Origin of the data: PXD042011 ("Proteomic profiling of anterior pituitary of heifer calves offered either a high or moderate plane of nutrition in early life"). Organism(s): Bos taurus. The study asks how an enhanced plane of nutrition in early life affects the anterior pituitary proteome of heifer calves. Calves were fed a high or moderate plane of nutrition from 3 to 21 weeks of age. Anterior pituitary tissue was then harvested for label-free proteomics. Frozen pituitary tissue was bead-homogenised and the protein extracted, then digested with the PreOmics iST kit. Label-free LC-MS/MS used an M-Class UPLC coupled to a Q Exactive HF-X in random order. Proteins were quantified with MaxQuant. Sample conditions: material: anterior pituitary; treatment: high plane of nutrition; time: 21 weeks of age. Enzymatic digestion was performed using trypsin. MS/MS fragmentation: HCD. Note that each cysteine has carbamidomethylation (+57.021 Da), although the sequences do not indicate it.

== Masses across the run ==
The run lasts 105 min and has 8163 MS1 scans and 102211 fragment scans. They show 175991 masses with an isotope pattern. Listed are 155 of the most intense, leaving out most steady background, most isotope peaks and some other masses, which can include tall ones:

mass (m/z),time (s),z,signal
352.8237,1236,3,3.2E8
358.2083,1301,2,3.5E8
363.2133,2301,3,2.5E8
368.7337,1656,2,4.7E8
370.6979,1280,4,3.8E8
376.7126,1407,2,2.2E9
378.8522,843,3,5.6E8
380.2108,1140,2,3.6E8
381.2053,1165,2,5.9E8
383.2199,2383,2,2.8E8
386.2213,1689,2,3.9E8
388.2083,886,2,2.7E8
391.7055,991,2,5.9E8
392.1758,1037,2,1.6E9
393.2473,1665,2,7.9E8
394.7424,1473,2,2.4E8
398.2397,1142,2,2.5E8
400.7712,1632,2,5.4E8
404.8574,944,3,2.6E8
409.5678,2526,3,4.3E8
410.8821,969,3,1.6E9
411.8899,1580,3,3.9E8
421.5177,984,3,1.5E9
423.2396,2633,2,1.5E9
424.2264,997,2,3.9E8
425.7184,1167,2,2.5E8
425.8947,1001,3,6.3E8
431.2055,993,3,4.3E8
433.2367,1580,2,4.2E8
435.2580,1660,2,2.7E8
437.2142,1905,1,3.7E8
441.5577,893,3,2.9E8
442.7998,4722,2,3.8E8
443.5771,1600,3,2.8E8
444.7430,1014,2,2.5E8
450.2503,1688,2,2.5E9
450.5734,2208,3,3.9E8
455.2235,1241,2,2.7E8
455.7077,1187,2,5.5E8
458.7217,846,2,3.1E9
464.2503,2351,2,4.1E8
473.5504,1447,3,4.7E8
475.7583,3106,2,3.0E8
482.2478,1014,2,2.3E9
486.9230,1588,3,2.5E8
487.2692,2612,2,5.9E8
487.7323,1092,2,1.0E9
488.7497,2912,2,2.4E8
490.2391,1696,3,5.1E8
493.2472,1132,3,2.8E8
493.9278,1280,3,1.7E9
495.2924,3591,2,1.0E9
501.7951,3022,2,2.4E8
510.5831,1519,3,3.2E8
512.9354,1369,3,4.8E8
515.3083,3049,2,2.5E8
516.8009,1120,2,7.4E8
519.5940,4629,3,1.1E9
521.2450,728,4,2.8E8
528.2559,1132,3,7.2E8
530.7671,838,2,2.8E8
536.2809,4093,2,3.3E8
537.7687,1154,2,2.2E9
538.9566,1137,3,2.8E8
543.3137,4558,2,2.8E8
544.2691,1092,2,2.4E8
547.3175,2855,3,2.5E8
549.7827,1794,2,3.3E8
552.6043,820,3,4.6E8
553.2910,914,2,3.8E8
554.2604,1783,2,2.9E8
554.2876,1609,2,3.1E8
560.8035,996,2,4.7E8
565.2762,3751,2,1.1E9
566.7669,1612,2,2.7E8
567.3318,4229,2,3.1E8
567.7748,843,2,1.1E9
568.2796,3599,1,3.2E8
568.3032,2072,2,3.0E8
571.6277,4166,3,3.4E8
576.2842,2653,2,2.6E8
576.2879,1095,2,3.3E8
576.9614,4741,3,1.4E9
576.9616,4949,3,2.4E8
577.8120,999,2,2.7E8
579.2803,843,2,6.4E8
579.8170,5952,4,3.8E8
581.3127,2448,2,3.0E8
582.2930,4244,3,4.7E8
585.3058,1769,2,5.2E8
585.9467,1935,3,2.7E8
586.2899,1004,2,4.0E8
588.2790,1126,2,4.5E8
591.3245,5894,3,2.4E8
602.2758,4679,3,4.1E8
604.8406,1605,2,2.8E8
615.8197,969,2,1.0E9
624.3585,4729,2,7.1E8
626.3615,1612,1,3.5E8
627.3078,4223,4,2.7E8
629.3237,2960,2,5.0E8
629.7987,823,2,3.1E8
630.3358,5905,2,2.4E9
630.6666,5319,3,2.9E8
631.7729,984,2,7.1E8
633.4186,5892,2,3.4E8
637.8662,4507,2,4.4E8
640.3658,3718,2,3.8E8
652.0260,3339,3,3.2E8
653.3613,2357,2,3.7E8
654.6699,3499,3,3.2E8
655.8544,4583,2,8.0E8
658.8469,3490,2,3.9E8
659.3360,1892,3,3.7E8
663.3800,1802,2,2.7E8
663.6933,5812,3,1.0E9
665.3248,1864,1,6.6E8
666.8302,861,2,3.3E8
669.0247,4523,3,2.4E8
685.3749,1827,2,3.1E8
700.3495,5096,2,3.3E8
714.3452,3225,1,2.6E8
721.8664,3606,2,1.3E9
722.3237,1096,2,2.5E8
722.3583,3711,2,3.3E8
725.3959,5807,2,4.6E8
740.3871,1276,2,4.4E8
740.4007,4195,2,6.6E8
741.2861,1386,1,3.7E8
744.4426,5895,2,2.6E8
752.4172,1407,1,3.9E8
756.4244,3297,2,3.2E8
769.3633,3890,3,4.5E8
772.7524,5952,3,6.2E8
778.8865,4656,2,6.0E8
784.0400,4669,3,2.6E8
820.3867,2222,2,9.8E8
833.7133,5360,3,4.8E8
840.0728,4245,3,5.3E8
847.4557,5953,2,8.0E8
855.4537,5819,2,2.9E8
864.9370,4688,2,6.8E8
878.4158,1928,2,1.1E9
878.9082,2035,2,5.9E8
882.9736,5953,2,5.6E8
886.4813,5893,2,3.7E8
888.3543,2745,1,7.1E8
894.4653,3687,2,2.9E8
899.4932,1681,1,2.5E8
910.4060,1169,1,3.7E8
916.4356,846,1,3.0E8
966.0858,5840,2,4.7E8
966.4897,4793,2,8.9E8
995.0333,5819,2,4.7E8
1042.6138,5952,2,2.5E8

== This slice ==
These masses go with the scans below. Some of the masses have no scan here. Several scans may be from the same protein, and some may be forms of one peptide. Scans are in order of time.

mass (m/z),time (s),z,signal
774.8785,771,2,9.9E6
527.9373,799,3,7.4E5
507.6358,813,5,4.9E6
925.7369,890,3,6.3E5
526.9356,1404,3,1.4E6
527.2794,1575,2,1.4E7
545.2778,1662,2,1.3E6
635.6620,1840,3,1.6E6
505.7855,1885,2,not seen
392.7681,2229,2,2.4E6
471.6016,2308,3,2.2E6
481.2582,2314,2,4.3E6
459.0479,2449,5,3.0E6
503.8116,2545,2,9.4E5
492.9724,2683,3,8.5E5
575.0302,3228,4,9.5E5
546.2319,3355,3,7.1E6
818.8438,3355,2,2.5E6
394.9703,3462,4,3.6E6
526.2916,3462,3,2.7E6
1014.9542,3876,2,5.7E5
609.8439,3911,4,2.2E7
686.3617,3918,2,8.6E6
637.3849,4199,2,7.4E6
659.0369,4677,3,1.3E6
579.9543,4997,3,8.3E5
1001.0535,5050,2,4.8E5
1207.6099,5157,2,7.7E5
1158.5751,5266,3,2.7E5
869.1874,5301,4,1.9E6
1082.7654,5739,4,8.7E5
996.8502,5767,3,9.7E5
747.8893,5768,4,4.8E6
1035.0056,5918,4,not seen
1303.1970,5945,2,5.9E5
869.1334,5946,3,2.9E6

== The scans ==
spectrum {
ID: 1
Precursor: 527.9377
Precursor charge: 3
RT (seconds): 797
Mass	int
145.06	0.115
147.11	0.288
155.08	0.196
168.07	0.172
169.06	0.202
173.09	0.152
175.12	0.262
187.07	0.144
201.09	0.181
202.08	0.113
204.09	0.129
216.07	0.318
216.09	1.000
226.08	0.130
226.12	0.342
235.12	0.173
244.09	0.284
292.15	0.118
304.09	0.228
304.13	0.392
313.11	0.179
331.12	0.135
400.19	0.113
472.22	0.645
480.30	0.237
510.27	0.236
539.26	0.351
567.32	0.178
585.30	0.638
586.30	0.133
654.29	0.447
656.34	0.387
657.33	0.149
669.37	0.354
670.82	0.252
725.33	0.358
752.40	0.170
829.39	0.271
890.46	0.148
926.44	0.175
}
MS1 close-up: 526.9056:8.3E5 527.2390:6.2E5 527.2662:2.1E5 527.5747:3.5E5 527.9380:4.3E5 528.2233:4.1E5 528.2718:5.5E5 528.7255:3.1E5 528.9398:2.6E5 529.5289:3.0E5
Assignment: RGEEIASSGQSPHVK (prob. 99%)
Matched peaks: 147.11 = y1; 480.30 = y4; 567.32 = y5; 752.40 = y7; 472.22 = b4; 585.30 = b5; 656.34 = b6

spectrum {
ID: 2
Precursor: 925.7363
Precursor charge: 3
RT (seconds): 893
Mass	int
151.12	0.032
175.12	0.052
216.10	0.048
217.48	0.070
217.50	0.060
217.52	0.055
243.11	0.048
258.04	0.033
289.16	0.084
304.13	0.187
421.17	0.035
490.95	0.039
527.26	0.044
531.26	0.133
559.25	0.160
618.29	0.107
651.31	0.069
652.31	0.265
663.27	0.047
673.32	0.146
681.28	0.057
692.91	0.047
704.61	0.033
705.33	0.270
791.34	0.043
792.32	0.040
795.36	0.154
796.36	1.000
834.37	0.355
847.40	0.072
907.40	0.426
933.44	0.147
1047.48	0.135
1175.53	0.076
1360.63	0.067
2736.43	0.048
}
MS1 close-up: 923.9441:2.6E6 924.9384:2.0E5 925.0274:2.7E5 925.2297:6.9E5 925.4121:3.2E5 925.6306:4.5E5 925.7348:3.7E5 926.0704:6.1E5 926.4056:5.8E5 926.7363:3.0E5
Assignment: QSSYSQQSYNNQGQQNVESSGGQGGR (prob. 99%)
Matched peaks: 175.12 = y1; 289.16 = y3; 531.26 = y6; 618.29 = y7; 705.33 = y8; 834.37 = y9; 933.44 = y10; 1047.48 = y11; 1175.53 = y12; 652.31 = y13 2+; 1360.63 = y14; 216.10 = b2; 681.28 = b6; 663.27 = b6-H2O; 791.34 = b7-H2O; 792.32 = b7-NH3; 243.11 = int NQ

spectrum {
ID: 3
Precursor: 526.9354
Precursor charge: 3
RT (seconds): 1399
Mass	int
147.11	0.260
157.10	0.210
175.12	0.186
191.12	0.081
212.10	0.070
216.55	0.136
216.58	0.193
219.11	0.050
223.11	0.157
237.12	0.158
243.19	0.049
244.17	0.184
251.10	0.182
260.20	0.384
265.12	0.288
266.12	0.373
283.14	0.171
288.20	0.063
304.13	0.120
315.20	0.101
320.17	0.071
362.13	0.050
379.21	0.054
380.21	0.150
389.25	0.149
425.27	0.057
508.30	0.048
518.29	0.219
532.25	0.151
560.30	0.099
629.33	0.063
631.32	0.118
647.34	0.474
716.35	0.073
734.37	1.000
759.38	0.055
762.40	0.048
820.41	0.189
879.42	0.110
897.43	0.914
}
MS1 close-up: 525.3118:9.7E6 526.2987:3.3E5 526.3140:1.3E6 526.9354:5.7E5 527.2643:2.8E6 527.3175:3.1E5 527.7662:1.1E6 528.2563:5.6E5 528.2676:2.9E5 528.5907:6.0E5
Assignment: YRPDVQPYSTAGPK (prob. 90%)
Matched peaks: 147.11 = y1; 244.17 = y2; 560.30 = y6; 820.41 = y8; 532.25 = b4; 631.32 = b5; 759.38 = b6

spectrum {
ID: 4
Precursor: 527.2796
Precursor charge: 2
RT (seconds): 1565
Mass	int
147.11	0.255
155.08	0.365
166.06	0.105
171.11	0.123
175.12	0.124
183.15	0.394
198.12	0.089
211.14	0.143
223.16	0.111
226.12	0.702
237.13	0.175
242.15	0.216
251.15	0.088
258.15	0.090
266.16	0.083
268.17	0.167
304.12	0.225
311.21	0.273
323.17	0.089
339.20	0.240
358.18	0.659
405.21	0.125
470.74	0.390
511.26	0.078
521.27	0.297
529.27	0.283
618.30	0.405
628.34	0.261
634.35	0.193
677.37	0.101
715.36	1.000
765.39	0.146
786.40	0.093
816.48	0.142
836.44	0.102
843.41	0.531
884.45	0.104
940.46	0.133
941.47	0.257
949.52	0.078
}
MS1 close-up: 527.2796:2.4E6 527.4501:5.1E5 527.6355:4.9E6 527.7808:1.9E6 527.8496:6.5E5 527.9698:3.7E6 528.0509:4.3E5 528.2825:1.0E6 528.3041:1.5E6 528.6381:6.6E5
Assignment: IPGAPPASMGR (prob. 99%)
Matched peaks: 175.12 = y1; 618.30 = y6; 715.36 = y7; 358.18 = y7 2+; 786.40 = y8; 843.41 = y9; 940.46 = y10; 470.74 = y10 2+; 211.14 = b2; 268.17 = b3; 339.20 = b4; 183.15 = a2; 311.21 = a4; 155.08 = int PG; 226.12 = int PGA; 323.17 = int PGAP

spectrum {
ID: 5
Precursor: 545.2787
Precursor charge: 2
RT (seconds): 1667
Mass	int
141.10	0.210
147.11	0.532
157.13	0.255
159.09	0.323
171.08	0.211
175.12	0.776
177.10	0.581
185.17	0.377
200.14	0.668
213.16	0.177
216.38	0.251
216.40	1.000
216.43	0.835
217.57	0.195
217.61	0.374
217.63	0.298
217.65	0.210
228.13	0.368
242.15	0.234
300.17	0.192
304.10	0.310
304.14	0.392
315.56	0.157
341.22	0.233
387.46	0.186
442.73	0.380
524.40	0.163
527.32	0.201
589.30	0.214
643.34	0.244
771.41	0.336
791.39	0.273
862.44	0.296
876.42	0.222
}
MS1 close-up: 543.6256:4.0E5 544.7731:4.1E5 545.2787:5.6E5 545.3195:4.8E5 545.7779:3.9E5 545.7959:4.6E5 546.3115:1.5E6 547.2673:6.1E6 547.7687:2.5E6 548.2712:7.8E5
Assignment: no confident match

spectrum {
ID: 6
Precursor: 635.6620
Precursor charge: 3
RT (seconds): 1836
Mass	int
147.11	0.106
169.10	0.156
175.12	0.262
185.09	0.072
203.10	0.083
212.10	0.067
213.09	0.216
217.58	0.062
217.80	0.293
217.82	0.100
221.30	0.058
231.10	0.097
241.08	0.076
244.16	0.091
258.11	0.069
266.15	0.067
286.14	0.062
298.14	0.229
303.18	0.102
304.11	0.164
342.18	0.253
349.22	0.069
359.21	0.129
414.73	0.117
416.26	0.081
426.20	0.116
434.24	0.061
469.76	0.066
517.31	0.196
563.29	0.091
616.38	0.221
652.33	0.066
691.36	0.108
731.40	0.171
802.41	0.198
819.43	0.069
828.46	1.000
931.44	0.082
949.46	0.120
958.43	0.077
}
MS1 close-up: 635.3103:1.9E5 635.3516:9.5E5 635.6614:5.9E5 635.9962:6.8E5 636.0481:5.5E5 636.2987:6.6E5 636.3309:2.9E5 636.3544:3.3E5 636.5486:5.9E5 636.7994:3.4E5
Assignment: EEKPPAPAEQPDVTLQR (prob. 99%)
Matched peaks: 175.12 = y1; 303.18 = y2; 416.26 = y3; 517.31 = y4; 616.38 = y5; 731.40 = y6; 828.46 = y7; 414.73 = y7 2+; 652.33 = b6; 949.46 = b9; 469.76 = y8-H2O 2+; 241.08 = b2-H2O; 185.09 = b3-H2O 2+; 563.29 = b5-H2O; 802.41 = b8-H2O; 931.44 = b9-H2O; 231.10 = a2; 169.10 = int PA; 213.09 = int PD; 258.11 = int EQ; 266.15 = int PPA; 298.14 = int PAE; 434.24 = int PPAPA

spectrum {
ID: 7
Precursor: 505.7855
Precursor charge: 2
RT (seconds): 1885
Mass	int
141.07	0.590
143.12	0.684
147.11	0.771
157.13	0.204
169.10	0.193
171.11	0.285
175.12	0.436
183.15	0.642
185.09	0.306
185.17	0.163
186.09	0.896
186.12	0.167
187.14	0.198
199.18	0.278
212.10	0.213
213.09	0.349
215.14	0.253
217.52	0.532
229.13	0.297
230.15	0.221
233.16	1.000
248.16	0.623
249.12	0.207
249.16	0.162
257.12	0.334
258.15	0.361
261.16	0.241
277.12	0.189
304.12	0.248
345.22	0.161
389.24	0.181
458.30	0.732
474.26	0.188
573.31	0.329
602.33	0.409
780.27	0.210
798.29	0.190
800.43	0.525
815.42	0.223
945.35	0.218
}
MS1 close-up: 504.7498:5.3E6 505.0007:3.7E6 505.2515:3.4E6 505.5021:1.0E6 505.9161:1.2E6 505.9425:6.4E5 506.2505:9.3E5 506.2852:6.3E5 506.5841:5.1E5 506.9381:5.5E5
Assignment: unknown

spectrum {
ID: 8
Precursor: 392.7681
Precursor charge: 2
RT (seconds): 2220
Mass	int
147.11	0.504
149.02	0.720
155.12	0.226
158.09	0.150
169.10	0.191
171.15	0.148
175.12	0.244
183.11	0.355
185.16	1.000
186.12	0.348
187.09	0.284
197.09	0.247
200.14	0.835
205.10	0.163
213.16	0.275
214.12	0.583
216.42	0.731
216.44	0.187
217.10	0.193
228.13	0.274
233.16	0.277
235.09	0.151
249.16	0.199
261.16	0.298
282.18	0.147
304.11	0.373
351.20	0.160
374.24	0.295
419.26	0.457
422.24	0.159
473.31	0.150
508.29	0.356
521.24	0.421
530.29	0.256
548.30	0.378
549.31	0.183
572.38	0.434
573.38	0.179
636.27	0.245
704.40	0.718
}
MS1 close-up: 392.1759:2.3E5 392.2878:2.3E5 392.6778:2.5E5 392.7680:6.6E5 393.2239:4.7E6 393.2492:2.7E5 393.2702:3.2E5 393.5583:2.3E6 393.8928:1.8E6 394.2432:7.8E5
Assignment: LVVVLNK (prob. 98%)
Matched peaks: 147.11 = y1; 261.16 = y2; 374.24 = y3; 473.31 = y4; 572.38 = y5; 213.16 = b2; 185.16 = a2

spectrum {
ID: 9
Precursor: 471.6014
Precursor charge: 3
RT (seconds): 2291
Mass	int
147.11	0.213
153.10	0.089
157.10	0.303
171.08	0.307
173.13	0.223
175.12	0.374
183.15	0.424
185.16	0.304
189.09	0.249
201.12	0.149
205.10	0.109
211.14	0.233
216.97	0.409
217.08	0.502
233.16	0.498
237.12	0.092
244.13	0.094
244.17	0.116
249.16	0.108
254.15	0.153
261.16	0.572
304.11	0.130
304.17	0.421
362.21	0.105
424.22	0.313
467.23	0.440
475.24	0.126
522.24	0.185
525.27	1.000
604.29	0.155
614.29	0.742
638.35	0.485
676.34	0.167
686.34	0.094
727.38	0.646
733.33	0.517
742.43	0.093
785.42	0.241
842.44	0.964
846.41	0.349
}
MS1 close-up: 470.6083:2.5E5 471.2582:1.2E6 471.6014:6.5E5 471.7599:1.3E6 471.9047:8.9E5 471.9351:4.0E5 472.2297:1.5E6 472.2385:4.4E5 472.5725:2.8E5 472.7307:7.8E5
Assignment: unassigned

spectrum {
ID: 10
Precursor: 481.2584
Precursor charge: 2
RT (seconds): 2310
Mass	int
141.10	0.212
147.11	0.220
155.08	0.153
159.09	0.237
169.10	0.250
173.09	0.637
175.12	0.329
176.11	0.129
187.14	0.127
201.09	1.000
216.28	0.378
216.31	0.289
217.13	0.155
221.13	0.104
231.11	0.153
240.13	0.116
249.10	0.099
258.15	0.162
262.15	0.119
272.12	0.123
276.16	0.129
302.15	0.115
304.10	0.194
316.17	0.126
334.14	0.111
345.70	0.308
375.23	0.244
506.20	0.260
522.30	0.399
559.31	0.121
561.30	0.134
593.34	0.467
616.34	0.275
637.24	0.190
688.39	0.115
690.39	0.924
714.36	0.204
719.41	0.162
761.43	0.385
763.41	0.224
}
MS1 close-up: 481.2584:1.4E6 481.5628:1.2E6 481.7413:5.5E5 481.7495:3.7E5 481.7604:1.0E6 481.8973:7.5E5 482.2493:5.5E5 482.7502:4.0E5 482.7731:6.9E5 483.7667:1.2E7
Assignment: AEAPAFLSR (prob. 99%)
Matched peaks: 175.12 = y1; 262.15 = y2; 522.30 = y4; 593.34 = y5; 690.39 = y6; 345.70 = y6 2+; 761.43 = y7; 201.09 = b2; 272.12 = b3; 173.09 = a2; 141.10 = int AP-CO; 169.10 = int AP; 240.13 = int APA; 316.17 = int PAF

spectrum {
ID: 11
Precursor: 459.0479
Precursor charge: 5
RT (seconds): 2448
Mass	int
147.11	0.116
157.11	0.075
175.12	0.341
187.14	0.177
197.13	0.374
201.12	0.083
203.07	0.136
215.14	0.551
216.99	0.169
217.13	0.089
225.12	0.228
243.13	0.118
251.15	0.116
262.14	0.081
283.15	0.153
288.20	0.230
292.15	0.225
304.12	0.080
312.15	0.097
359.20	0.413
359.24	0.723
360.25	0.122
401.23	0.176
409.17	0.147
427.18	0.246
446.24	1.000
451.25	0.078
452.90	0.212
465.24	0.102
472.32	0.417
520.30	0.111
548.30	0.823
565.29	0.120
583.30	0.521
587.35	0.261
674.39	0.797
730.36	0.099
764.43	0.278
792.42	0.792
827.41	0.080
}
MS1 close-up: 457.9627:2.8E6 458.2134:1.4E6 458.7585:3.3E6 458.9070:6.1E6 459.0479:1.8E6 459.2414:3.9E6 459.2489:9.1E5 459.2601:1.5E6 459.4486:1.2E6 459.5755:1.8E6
Assignment: none found
A peptide near this m/z would explain some peaks: RPFFPFHSPSR (3+), giving 175.12 = y1; 359.20 = y3; 401.23 = b3; 446.24 = y4; 548.30 = b4; 583.30 = y5; 730.36 = y6; 792.42 = b6; 827.41 = y7

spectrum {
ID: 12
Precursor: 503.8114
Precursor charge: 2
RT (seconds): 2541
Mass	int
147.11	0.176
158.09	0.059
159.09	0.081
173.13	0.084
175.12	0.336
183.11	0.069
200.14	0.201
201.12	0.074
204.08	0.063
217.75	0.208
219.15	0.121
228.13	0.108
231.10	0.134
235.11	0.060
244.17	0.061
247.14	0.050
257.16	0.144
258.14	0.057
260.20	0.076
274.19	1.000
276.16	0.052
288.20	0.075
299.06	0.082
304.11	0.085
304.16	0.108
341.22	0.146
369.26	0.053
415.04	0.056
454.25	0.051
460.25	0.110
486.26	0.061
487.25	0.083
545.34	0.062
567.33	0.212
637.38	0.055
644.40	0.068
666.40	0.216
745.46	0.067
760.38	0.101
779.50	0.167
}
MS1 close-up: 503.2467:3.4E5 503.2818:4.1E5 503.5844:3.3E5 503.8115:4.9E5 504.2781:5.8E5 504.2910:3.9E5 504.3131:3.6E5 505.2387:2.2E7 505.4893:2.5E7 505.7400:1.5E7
Assignment: NLLVLAAHR (prob. 99%)
Matched peaks: 175.12 = y1; 454.25 = y4; 567.33 = y5; 666.40 = y6; 779.50 = y7; 228.13 = b2; 341.22 = b3; 158.09 = y1-NH3; 200.14 = a2

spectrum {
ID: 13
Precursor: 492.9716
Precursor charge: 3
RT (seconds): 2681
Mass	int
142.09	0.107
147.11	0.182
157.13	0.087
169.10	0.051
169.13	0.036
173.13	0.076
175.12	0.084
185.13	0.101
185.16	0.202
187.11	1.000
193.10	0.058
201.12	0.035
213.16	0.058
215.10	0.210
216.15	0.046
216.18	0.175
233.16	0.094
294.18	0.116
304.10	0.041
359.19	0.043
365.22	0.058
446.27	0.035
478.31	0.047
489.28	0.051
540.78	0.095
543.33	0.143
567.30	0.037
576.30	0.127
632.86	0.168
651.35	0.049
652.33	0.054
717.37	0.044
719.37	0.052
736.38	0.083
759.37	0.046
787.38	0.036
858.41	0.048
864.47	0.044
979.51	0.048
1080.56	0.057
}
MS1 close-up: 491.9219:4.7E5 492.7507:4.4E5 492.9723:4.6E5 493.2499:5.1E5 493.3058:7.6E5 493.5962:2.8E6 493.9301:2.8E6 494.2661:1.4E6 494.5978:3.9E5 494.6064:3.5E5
Assignment: LVQQRPVLPSLAR (prob. 90%)
Matched peaks: 175.12 = y1; 446.27 = y4; 543.33 = y5; 213.16 = b2; 185.16 = a2
Looks chimeric with: DVIATDKEEIAFK (3+), giving 147.11 = y1; 215.10 = b2; 294.18 = y2; 365.22 = y3; 478.31 = y4; 736.38 = y6; 979.51 = y8; 1080.56 = y9

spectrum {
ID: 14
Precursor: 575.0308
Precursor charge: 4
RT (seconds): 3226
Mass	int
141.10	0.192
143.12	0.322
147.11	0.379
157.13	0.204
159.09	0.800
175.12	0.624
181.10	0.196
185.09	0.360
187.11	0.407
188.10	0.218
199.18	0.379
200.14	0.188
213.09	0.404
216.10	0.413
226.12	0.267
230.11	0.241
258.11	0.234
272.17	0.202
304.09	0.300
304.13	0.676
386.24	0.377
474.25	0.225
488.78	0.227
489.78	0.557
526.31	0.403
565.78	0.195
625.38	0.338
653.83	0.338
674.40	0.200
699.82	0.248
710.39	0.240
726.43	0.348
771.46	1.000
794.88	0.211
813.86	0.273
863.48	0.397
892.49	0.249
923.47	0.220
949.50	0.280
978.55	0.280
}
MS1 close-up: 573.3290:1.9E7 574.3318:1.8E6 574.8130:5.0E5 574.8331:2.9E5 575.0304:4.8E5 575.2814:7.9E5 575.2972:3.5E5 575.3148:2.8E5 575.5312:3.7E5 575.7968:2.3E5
Assignment: NTTMEETAIWEQHTVTLHR (prob. 90%)
Matched peaks: 175.12 = y1; 526.31 = y4; 625.38 = y5; 726.43 = y6; 863.48 = y7; 653.83 = y10 2+; 710.39 = y11 2+; 216.10 = b2; 188.10 = a2; 159.09 = imm(W)

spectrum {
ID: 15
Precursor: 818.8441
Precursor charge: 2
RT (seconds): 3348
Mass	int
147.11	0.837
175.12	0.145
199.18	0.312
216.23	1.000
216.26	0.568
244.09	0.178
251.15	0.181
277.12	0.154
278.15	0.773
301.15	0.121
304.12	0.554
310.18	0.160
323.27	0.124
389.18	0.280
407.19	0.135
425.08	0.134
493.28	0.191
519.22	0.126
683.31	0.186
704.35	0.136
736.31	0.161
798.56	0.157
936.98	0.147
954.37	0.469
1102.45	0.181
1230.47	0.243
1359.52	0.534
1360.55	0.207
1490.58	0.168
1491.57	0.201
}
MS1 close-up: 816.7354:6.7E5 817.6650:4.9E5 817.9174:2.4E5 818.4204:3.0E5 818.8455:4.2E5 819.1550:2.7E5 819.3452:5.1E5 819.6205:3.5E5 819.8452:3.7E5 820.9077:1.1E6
Assignment: RMMGSEFDFEEMK (prob. 90%)
Matched peaks: 147.11 = y1; 278.15 = y2; 407.19 = y3; 683.31 = y5; 954.37 = b8; 1230.47 = b10; 1359.52 = b11; 1490.58 = b12; 389.18 = y3-H2O; 519.22 = y4-NH3; 277.12 = int EF; 1491.57 = b12 iso1

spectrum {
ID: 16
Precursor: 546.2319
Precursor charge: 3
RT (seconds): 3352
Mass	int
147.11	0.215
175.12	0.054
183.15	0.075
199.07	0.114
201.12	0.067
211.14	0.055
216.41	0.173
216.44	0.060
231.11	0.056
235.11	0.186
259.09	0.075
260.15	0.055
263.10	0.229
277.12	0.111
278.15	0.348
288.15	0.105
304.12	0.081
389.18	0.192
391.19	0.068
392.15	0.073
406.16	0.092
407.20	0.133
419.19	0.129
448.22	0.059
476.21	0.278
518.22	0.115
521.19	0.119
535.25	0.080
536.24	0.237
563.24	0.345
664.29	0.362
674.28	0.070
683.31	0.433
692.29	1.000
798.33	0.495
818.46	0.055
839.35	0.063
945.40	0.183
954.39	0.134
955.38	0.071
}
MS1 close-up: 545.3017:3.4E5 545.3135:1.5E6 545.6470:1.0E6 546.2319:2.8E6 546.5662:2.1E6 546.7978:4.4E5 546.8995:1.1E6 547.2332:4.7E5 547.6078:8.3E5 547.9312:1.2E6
The same neutral mass as scan 15, at another charge and at about the same time. Recurring here: scan 15's b8, y1, y2, y3 and y5.
Assignment: RMMGSEFDFEEMK (prob. 99%)
Matched peaks: 147.11 = y1; 278.15 = y2; 407.20 = y3; 536.24 = y4; 683.31 = y5; 798.33 = y6; 945.40 = y7; 288.15 = b2; 419.19 = b3; 476.21 = b4; 563.24 = b5; 692.29 = b6; 839.35 = b7; 954.39 = b8; 389.18 = y3-H2O; 518.22 = y4-H2O; 674.28 = b6-H2O; 391.19 = a3; 448.22 = a4; 535.25 = a5; 664.29 = a6; 235.11 = int FD-CO; 259.09 = int EE; 263.10 = int FD; 277.12 = int EF; 392.15 = int EFD; 406.16 = int FEE; 521.19 = int DFEE

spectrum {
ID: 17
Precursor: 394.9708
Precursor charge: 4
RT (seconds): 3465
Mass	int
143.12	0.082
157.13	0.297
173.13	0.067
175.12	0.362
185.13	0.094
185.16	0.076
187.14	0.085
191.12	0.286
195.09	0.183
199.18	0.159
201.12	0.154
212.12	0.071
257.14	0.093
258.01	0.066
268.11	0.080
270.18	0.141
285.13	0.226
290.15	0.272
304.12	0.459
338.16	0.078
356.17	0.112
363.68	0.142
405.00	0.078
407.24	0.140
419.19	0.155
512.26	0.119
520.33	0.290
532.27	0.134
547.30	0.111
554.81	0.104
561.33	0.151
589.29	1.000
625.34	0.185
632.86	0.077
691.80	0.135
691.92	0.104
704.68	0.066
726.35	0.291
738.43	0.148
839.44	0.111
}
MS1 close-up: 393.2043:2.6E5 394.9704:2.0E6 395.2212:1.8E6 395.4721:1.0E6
Assignment: LAFHGVLLHGLEDR (prob. 99%)
Matched peaks: 175.12 = y1; 290.15 = y2; 419.19 = y3; 532.27 = y4; 589.29 = y5; 726.35 = y6; 363.68 = y6 2+; 839.44 = y7; 554.81 = y10 2+; 185.13 = b2; 625.34 = b6; 738.43 = b7; 157.13 = a2; 195.09 = int HG; 257.14 = int FH-CO; 270.18 = int GVL; 285.13 = int FH; 356.17 = int AFH; 407.24 = int HGVL

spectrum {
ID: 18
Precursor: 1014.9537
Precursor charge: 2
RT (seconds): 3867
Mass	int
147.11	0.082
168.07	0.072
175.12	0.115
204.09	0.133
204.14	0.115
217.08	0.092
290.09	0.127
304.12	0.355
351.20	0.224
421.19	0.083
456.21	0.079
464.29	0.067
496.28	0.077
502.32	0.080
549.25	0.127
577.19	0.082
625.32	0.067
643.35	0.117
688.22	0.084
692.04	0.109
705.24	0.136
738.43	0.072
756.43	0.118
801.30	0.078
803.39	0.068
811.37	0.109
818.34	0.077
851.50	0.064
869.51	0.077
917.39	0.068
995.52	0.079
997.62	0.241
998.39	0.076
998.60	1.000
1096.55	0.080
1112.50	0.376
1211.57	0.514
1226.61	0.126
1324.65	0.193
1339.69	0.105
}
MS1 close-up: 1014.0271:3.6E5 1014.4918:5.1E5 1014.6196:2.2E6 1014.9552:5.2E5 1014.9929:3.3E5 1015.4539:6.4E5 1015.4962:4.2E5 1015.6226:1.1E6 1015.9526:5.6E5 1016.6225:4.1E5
Assignment: TDMDNQIVVSDYVQMDR (prob. 99%)
Matched peaks: 175.12 = y1; 421.19 = y3; 549.25 = y4; 811.37 = y6; 1112.50 = y9; 1211.57 = y10; 1324.65 = y11; 217.08 = b2; 577.19 = b5; 705.24 = b6; 818.34 = b7; 917.39 = b8; 688.22 = b6-NH3; 801.30 = b7-NH3

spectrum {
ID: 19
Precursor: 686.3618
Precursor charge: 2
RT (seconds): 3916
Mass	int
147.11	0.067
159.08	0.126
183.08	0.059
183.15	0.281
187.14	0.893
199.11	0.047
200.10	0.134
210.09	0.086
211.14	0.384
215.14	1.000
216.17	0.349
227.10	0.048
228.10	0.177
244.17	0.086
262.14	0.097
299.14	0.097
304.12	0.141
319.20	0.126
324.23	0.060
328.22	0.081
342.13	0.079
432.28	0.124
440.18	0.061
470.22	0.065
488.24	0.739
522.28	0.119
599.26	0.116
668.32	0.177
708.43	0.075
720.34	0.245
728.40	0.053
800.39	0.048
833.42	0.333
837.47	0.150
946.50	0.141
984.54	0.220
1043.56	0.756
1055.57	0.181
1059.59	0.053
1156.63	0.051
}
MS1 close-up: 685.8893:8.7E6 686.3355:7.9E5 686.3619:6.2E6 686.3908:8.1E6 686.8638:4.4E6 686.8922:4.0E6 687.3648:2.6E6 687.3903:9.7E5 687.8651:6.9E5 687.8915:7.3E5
Assignment: ASSAAFEYIITAK (prob. 99%)
Matched peaks: 147.11 = y1; 319.20 = y3; 432.28 = y4; 708.43 = y6; 837.47 = y7; 984.54 = y8; 1055.57 = y9; 159.08 = b2; 228.10 = b3-H2O; 299.14 = b4-H2O

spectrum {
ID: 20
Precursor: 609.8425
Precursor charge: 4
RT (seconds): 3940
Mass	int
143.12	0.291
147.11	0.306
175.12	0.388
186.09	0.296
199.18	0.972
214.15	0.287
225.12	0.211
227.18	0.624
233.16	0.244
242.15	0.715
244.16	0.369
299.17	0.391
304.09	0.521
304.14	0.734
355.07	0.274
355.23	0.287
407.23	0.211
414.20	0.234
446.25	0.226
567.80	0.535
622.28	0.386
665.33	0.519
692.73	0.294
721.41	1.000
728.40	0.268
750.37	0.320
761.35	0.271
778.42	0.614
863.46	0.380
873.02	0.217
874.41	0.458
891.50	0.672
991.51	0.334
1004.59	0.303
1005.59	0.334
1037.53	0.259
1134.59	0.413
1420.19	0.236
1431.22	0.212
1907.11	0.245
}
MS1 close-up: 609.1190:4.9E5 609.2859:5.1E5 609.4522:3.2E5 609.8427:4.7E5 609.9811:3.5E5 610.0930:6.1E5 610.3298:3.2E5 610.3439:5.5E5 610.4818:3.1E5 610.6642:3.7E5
Assignment: RPGPAGELLLQGIPTGSAPALQHR (prob. 90%)
Matched peaks: 175.12 = y1; 721.41 = y6; 1134.59 = y11; 567.80 = y11 2+; 728.40 = y22 3+; 665.33 = b7; 778.42 = b8; 891.50 = b9; 446.25 = b9 2+; 1004.59 = b10; 299.17 = int LQG; 355.23 = int LLQ; 414.20 = int PTGSA; 1005.59 = b10 iso1

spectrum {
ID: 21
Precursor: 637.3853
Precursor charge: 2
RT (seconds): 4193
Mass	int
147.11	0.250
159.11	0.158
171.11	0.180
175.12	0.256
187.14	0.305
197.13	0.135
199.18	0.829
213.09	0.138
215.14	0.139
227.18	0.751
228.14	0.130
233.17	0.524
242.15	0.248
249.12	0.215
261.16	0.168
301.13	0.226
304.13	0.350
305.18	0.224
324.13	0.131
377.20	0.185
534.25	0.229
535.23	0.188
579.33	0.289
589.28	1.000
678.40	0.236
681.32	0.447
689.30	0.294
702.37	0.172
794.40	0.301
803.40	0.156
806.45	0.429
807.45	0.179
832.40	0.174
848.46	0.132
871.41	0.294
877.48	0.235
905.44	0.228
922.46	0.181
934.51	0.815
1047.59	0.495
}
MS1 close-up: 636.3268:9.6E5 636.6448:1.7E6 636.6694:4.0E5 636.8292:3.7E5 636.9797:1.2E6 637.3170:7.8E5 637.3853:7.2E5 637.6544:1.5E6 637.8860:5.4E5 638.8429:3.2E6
Assignment: LLLGAGAVAYGIR (prob. 99%)
Matched peaks: 175.12 = y1; 579.33 = y5; 678.40 = y6; 806.45 = y8; 877.48 = y9; 934.51 = y10; 1047.59 = y11; 227.18 = b2; 199.18 = a2; 228.14 = int GAV; 242.15 = int LGA
Looks chimeric with: HYFSPGLSVQLFNDGTK (3+), giving 147.11 = y1; 301.13 = b2; 305.18 = y3; 534.25 = y5; 535.23 = b4; 681.32 = y6; 689.30 = b6; 922.46 = y8

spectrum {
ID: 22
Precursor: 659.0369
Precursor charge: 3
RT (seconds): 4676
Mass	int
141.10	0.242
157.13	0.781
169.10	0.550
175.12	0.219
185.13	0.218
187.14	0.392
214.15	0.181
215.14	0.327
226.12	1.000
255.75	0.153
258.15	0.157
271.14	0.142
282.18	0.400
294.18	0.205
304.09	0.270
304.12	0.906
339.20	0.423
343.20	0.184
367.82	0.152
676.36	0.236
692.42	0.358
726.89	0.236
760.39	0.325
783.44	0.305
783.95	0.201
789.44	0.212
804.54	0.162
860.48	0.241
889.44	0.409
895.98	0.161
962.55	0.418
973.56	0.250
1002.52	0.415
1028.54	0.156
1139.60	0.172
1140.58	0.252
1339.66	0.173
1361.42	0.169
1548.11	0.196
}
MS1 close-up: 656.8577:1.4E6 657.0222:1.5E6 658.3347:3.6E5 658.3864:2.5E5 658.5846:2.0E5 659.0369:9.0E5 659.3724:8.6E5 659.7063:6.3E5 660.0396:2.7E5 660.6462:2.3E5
Assignment: ALPQLLSLHLEENQLTR (prob. 99%)
Matched peaks: 175.12 = y1; 760.39 = y6; 889.44 = y7; 1002.52 = y8; 1139.60 = y9; 726.89 = y12 2+; 783.44 = y13 2+; 895.98 = y15 2+; 185.13 = b2; 282.18 = b3; 157.13 = a2; 339.20 = int LPQ; 343.20 = int QLT

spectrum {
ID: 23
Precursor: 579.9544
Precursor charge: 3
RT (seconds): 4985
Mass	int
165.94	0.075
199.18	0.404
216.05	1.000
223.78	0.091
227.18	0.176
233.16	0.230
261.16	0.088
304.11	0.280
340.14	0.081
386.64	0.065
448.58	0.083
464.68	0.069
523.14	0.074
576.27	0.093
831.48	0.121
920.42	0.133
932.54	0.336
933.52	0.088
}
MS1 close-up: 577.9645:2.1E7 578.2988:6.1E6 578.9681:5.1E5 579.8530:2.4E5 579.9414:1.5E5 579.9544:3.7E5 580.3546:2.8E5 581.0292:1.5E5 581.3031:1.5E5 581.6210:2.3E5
Assignment: LFELDSLTGEWHYK (prob. 60%); else something unlisted (prob. 40%)
Matched peaks: 920.42 = y7; 261.16 = b2; 233.16 = a2

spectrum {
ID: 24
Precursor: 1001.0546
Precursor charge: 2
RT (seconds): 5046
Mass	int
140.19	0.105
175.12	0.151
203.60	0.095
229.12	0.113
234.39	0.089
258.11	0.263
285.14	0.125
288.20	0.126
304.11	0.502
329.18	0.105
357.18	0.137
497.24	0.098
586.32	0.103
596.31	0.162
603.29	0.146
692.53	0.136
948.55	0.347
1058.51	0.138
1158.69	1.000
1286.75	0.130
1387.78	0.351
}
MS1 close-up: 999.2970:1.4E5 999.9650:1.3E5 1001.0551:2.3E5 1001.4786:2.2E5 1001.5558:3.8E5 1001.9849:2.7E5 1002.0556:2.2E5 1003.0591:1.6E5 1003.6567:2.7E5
Assignment: GEAVGSITQPLPSSYLIIR (prob. 90%)
Matched peaks: 175.12 = y1; 288.20 = y2; 948.55 = y8; 1158.69 = y10; 1286.75 = y11; 1387.78 = y12; 258.11 = b3; 357.18 = b4; 596.31 = b7-H2O; 329.18 = a4

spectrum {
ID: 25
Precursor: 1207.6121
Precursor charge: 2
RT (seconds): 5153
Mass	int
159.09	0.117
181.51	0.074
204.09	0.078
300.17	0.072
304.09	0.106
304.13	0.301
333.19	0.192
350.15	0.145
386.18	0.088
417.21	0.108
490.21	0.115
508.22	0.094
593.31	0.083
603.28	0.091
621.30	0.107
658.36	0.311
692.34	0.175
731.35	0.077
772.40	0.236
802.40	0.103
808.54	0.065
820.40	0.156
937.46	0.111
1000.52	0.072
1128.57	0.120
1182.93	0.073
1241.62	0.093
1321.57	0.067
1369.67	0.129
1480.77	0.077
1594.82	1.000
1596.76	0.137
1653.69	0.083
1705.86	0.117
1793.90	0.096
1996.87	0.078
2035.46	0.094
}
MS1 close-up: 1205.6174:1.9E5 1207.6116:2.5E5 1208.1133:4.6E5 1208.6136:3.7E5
Assignment: LASYWAQPQGALQEVNPEVWK (prob. 90%)
Matched peaks: 333.19 = y2; 658.36 = y5; 772.40 = y6; 1000.52 = y8; 1128.57 = y9; 1594.82 = y14; 1793.90 = y16; 621.30 = b5; 692.34 = b6; 820.40 = b7; 1705.86 = y15-NH3; 417.21 = b4-H2O; 603.28 = b5-H2O; 802.40 = b7-H2O; 593.31 = a5; 350.15 = int YW; 386.18 = int WAQ; 508.22 = int ASYW; 159.09 = imm(W)

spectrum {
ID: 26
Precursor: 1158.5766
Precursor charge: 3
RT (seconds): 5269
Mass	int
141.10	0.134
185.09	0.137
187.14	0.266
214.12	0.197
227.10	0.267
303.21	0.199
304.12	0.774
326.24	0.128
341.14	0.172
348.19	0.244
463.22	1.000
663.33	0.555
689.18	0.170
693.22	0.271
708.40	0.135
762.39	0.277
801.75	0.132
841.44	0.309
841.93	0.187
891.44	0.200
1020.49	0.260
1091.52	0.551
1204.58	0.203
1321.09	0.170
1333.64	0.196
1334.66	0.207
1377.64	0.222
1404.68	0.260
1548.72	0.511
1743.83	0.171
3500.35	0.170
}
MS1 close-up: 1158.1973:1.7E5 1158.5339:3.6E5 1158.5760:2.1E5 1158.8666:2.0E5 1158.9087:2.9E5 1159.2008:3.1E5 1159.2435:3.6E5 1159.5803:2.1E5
Assignment: TIGTKPVAHVDQFTADMLGSAELAEEVSLN[+0.9840]GSGK (prob. 90%)
Matched peaks: 348.19 = y4; 463.22 = y5; 663.33 = y7; 762.39 = y8; 891.44 = y9; 1020.49 = y10; 1091.52 = y11; 1204.58 = y12; 1333.64 = y13; 1404.68 = y14; 1548.72 = y16; 841.44 = b16 2+; 187.14 = a2

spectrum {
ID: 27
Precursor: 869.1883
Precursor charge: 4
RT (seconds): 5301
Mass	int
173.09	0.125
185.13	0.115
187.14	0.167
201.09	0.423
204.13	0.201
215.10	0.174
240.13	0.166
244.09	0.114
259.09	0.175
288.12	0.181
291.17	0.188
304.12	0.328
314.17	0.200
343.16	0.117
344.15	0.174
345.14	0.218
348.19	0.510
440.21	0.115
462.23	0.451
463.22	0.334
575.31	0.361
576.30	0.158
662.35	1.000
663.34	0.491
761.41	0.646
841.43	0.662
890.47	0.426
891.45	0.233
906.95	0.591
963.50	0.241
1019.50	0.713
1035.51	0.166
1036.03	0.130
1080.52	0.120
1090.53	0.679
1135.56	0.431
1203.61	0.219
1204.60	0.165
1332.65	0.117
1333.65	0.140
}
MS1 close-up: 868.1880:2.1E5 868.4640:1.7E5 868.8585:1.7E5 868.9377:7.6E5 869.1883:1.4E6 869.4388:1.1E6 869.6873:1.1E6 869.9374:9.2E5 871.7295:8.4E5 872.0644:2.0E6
Assignment: TIGTKPVAHVDQFTADMLGSAELAEEVSLNGSGK as its M+1 isotope (prob. 90%)
Matched peaks: 204.13 = y2; 291.17 = y3; 348.19 = y4; 462.23 = y5; 575.31 = y6; 662.35 = y7; 761.41 = y8; 890.47 = y9; 1019.50 = y10; 1090.53 = y11; 1203.61 = y12; 841.43 = b16 2+; 906.95 = b17 2+; 963.50 = b18 2+; 1035.51 = b20 2+; 1135.56 = b22 2+; 187.14 = a2; 173.09 = int TA; 185.13 = int LA; 201.09 = int AE; 215.10 = int VD; 244.09 = int DQ; 259.09 = int EE; 288.12 = int TAD; 314.17 = int AEL; 343.16 = int VDQ

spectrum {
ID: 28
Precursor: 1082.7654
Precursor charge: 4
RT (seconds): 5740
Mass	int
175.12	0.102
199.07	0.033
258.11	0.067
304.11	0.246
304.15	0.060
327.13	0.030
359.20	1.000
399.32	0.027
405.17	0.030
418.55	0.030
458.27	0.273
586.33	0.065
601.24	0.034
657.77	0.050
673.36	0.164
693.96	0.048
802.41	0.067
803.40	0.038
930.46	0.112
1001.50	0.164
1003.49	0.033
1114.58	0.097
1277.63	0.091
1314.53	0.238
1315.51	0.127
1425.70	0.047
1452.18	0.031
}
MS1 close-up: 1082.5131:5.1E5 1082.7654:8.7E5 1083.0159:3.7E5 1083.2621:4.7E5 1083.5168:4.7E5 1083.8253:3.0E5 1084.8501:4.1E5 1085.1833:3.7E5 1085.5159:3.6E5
Assignment: GMFGAHPGHSYGDPPGPPPAQLFQESELFYLAQESQVPSR as its M+2 isotope (prob. 90%)
Matched peaks: 175.12 = y1; 359.20 = y3; 458.27 = y4; 586.33 = y5; 673.36 = y6; 802.41 = y7; 930.46 = y8; 1001.50 = y9; 1114.58 = y10; 1277.63 = y11; 1314.53 = b13; 657.77 = b13 2+; 258.11 = int QE; 405.17 = int FQE

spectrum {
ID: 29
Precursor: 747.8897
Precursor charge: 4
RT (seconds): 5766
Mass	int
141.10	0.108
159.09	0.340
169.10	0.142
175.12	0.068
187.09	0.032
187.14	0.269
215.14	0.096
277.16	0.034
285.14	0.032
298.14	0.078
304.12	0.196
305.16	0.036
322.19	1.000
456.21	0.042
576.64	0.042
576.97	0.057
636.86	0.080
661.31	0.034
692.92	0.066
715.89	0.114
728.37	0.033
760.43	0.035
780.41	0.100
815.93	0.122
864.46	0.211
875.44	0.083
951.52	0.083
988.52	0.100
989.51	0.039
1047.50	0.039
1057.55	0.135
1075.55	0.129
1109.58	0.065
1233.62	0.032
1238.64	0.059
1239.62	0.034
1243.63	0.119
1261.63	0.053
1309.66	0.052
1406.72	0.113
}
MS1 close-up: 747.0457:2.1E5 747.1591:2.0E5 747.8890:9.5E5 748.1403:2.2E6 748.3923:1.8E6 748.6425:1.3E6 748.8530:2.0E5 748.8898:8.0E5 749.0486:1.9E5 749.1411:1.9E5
Assignment: TLTQFHFLSWPAEGTPASTRPLLDFR (prob. 99%)
Matched peaks: 175.12 = y1; 322.19 = y2; 760.43 = y6; 636.86 = y11 2+; 715.89 = y13 2+; 780.41 = y14 2+; 815.93 = y15 2+; 864.46 = y16 2+; 576.64 = y16 3+; 1057.55 = y19 2+; 215.14 = b2; 728.37 = b6; 875.44 = b7; 988.52 = b8; 1075.55 = b9; 1261.63 = b10; 305.16 = y2-NH3; 1243.63 = b10-H2O; 187.14 = a2; 141.10 = int PA-CO; 169.10 = int PA; 285.14 = int FH; 298.14 = int PAE; 456.21 = int PAEGT; 159.09 = imm(W); 576.97 = y16 3+ iso1

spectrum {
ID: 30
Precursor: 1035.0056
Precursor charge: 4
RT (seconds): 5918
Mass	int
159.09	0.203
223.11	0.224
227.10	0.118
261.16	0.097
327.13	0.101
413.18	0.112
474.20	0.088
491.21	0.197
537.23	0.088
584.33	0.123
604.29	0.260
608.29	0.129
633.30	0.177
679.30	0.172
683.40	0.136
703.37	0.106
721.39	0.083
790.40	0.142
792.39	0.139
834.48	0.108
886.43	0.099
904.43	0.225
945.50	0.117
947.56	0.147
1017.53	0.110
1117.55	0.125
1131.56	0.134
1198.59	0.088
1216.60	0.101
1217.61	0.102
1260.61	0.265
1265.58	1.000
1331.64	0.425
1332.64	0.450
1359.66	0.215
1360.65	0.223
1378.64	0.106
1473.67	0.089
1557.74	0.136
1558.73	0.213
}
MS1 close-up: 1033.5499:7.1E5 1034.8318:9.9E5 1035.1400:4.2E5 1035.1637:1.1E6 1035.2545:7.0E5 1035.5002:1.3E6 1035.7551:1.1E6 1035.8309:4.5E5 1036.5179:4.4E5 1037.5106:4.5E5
Assignment: SYPGPQLDILIDQGKEDEFLSDGQLLPDNFIAACTEK (prob. 60%); else something unlisted (prob. 40%)
Matched peaks: 537.23 = y4; 679.30 = y6; 792.39 = y7; 1265.58 = y11; 633.30 = y11 2+; 1378.64 = y12; 1360.65 = y12-H2O; 223.11 = a2; 327.13 = int PDN

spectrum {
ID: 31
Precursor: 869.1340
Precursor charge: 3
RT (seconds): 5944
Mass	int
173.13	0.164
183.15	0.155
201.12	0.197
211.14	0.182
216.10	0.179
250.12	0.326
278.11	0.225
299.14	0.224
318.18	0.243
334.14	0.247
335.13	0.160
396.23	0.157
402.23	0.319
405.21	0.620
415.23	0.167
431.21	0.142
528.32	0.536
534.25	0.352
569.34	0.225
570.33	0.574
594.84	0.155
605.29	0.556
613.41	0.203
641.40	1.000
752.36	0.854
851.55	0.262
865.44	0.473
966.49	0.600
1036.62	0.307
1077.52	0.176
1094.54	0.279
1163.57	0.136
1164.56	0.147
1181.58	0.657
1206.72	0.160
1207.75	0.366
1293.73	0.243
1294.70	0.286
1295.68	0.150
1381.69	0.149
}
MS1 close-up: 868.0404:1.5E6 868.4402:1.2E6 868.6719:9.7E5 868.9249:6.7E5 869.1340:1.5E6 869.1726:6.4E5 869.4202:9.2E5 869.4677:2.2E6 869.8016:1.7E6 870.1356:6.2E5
Assignment: IPIGFIPLGQTSSLSQTLFAESGNK (prob. 99%)
Matched peaks: 318.18 = y3; 405.21 = y4; 534.25 = y5; 605.29 = y6; 752.36 = y7; 865.44 = y8; 966.49 = y9; 1094.54 = y10; 1181.58 = y11; 1381.69 = y13; 211.14 = b2; 528.32 = b5; 641.40 = b6; 851.55 = b8; 1036.62 = b10; 1077.52 = y10-NH3; 1163.57 = y11-H2O; 1164.56 = y11-NH3; 1293.73 = b13-H2O; 1294.70 = b13-NH3; 183.15 = a2; 613.41 = a6; 173.13 = int SL-CO; 201.12 = int SL; 216.10 = int SQ; 396.23 = int PLGQ; 415.23 = int PIGF

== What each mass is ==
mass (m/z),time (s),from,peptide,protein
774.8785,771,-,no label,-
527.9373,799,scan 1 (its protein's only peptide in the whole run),RGEEIASSGQSPHVK,PRXL2C (rests on one peptide)
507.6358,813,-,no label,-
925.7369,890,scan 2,QSSYSQQSYNNQGQQNVESSGGQGGR,TAF15
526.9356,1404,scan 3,YRPDVQPYSTAGPK,TJP1
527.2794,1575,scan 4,IPGAPPASMGR,GDI2
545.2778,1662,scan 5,no label,-
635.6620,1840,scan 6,EEKPPAPAEQPDVTLQR,PTPRN
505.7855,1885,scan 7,no label,-
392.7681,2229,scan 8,LVVVLNK,EEFSEC
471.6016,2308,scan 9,no label,-
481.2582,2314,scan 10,AEAPAFLSR,PTPRN
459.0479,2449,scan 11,no label,-
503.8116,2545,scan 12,NLLVLAAHR,ATG7
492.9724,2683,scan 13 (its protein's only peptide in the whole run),LVQQRPVLPSLAR,HEATR3 (rests on one peptide)
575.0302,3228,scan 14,NTTMEETAIWEQHTVTLHR,TJP1
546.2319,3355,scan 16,RMMGSEFDFEEMK,GDI2
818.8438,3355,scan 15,RMMGSEFDFEEMK,GDI2
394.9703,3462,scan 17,LAFHGVLLHGLEDR,EEFSEC
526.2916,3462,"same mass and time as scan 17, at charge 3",LAFHGVLLHGLEDR,EEFSEC
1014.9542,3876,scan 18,TDMDNQIVVSDYVQMDR,CCT4
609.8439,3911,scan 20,RPGPAGELLLQGIPTGSAPALQHR,PTPRN
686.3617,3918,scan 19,ASSAAFEYIITAK,ECHS1
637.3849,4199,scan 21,LLLGAGAVAYGIR,PHB2
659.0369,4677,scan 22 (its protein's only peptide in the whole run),ALPQLLSLHLEENQLTR,LRRN2 (rests on one peptide)
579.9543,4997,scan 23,LFELDSLTGEWHYK (uncertain),"OSBPL8, if the peptide is right"
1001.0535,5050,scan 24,GEAVGSITQPLPSSYLIIR,OSBPL8
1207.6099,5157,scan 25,LASYWAQPQGALQEVNPEVWK,AGK
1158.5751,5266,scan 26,TIGTKPVAHVDQFTADMLGSAELAEEVSLN[+0.9840]GSGK,CCT4
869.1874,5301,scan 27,TIGTKPVAHVDQFTADMLGSAELAEEVSLNGSGK as its M+1 isotope,CCT4
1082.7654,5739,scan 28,GMFGAHPGHSYGDPPGPPPAQLFQESELFYLAQESQVPSR as its M+2 isotope,PTPRN
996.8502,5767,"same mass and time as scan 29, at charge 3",TLTQFHFLSWPAEGTPASTRPLLDFR,PTPRN
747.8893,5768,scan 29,TLTQFHFLSWPAEGTPASTRPLLDFR,PTPRN
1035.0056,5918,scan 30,SYPGPQLDILIDQGKEDEFLSDGQLLPDNFIAACTEK (uncertain),"ESD, if the peptide is right"
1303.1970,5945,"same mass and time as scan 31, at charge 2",IPIGFIPLGQTSSLSQTLFAESGNK,AGK
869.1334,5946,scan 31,IPIGFIPLGQTSSLSQTLFAESGNK,AGK

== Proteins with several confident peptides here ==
- Scans 3 and 14: 2 peptides of Zona occludens protein 1 (TJP1, A0AAA9S4Y0). These scans cover residues 102-120 and 1255-1268 of its 1855 residues.
- Scans 4, 15 and 16: 2 peptides of Rab GDP dissociation inhibitor beta (GDI2, P50397). These scans cover residues 58-68 and 423-435 of its 445 residues.
- Scans 6, 10, 20, 28 and 29: 5 peptides of Receptor-type tyrosine-protein phosphatase-like N (PTPRN, P56722). These scans cover residues 133-156, 238-246, 251-290, 321-337 and 866-891 of its 979 residues.
- Scans 8 and 17: 2 peptides of Selenocysteine-specific elongation factor (EEFSEC, A3KN48). These scans cover residues 135-141 and 438-451 of its 589 residues.
- Scans 18, 26 and 27: 2 peptides of T-complex protein 1 subunit delta (CCT4, Q2T9X2). These scans cover residues 261-277 and 342-375 of its 542 residues.
- Scans 25 and 31: 2 peptides of Acylglycerol kinase, mitochondrial (AGK, A6QR07). These scans cover residues 147-171 and 282-302 of its 420 residues.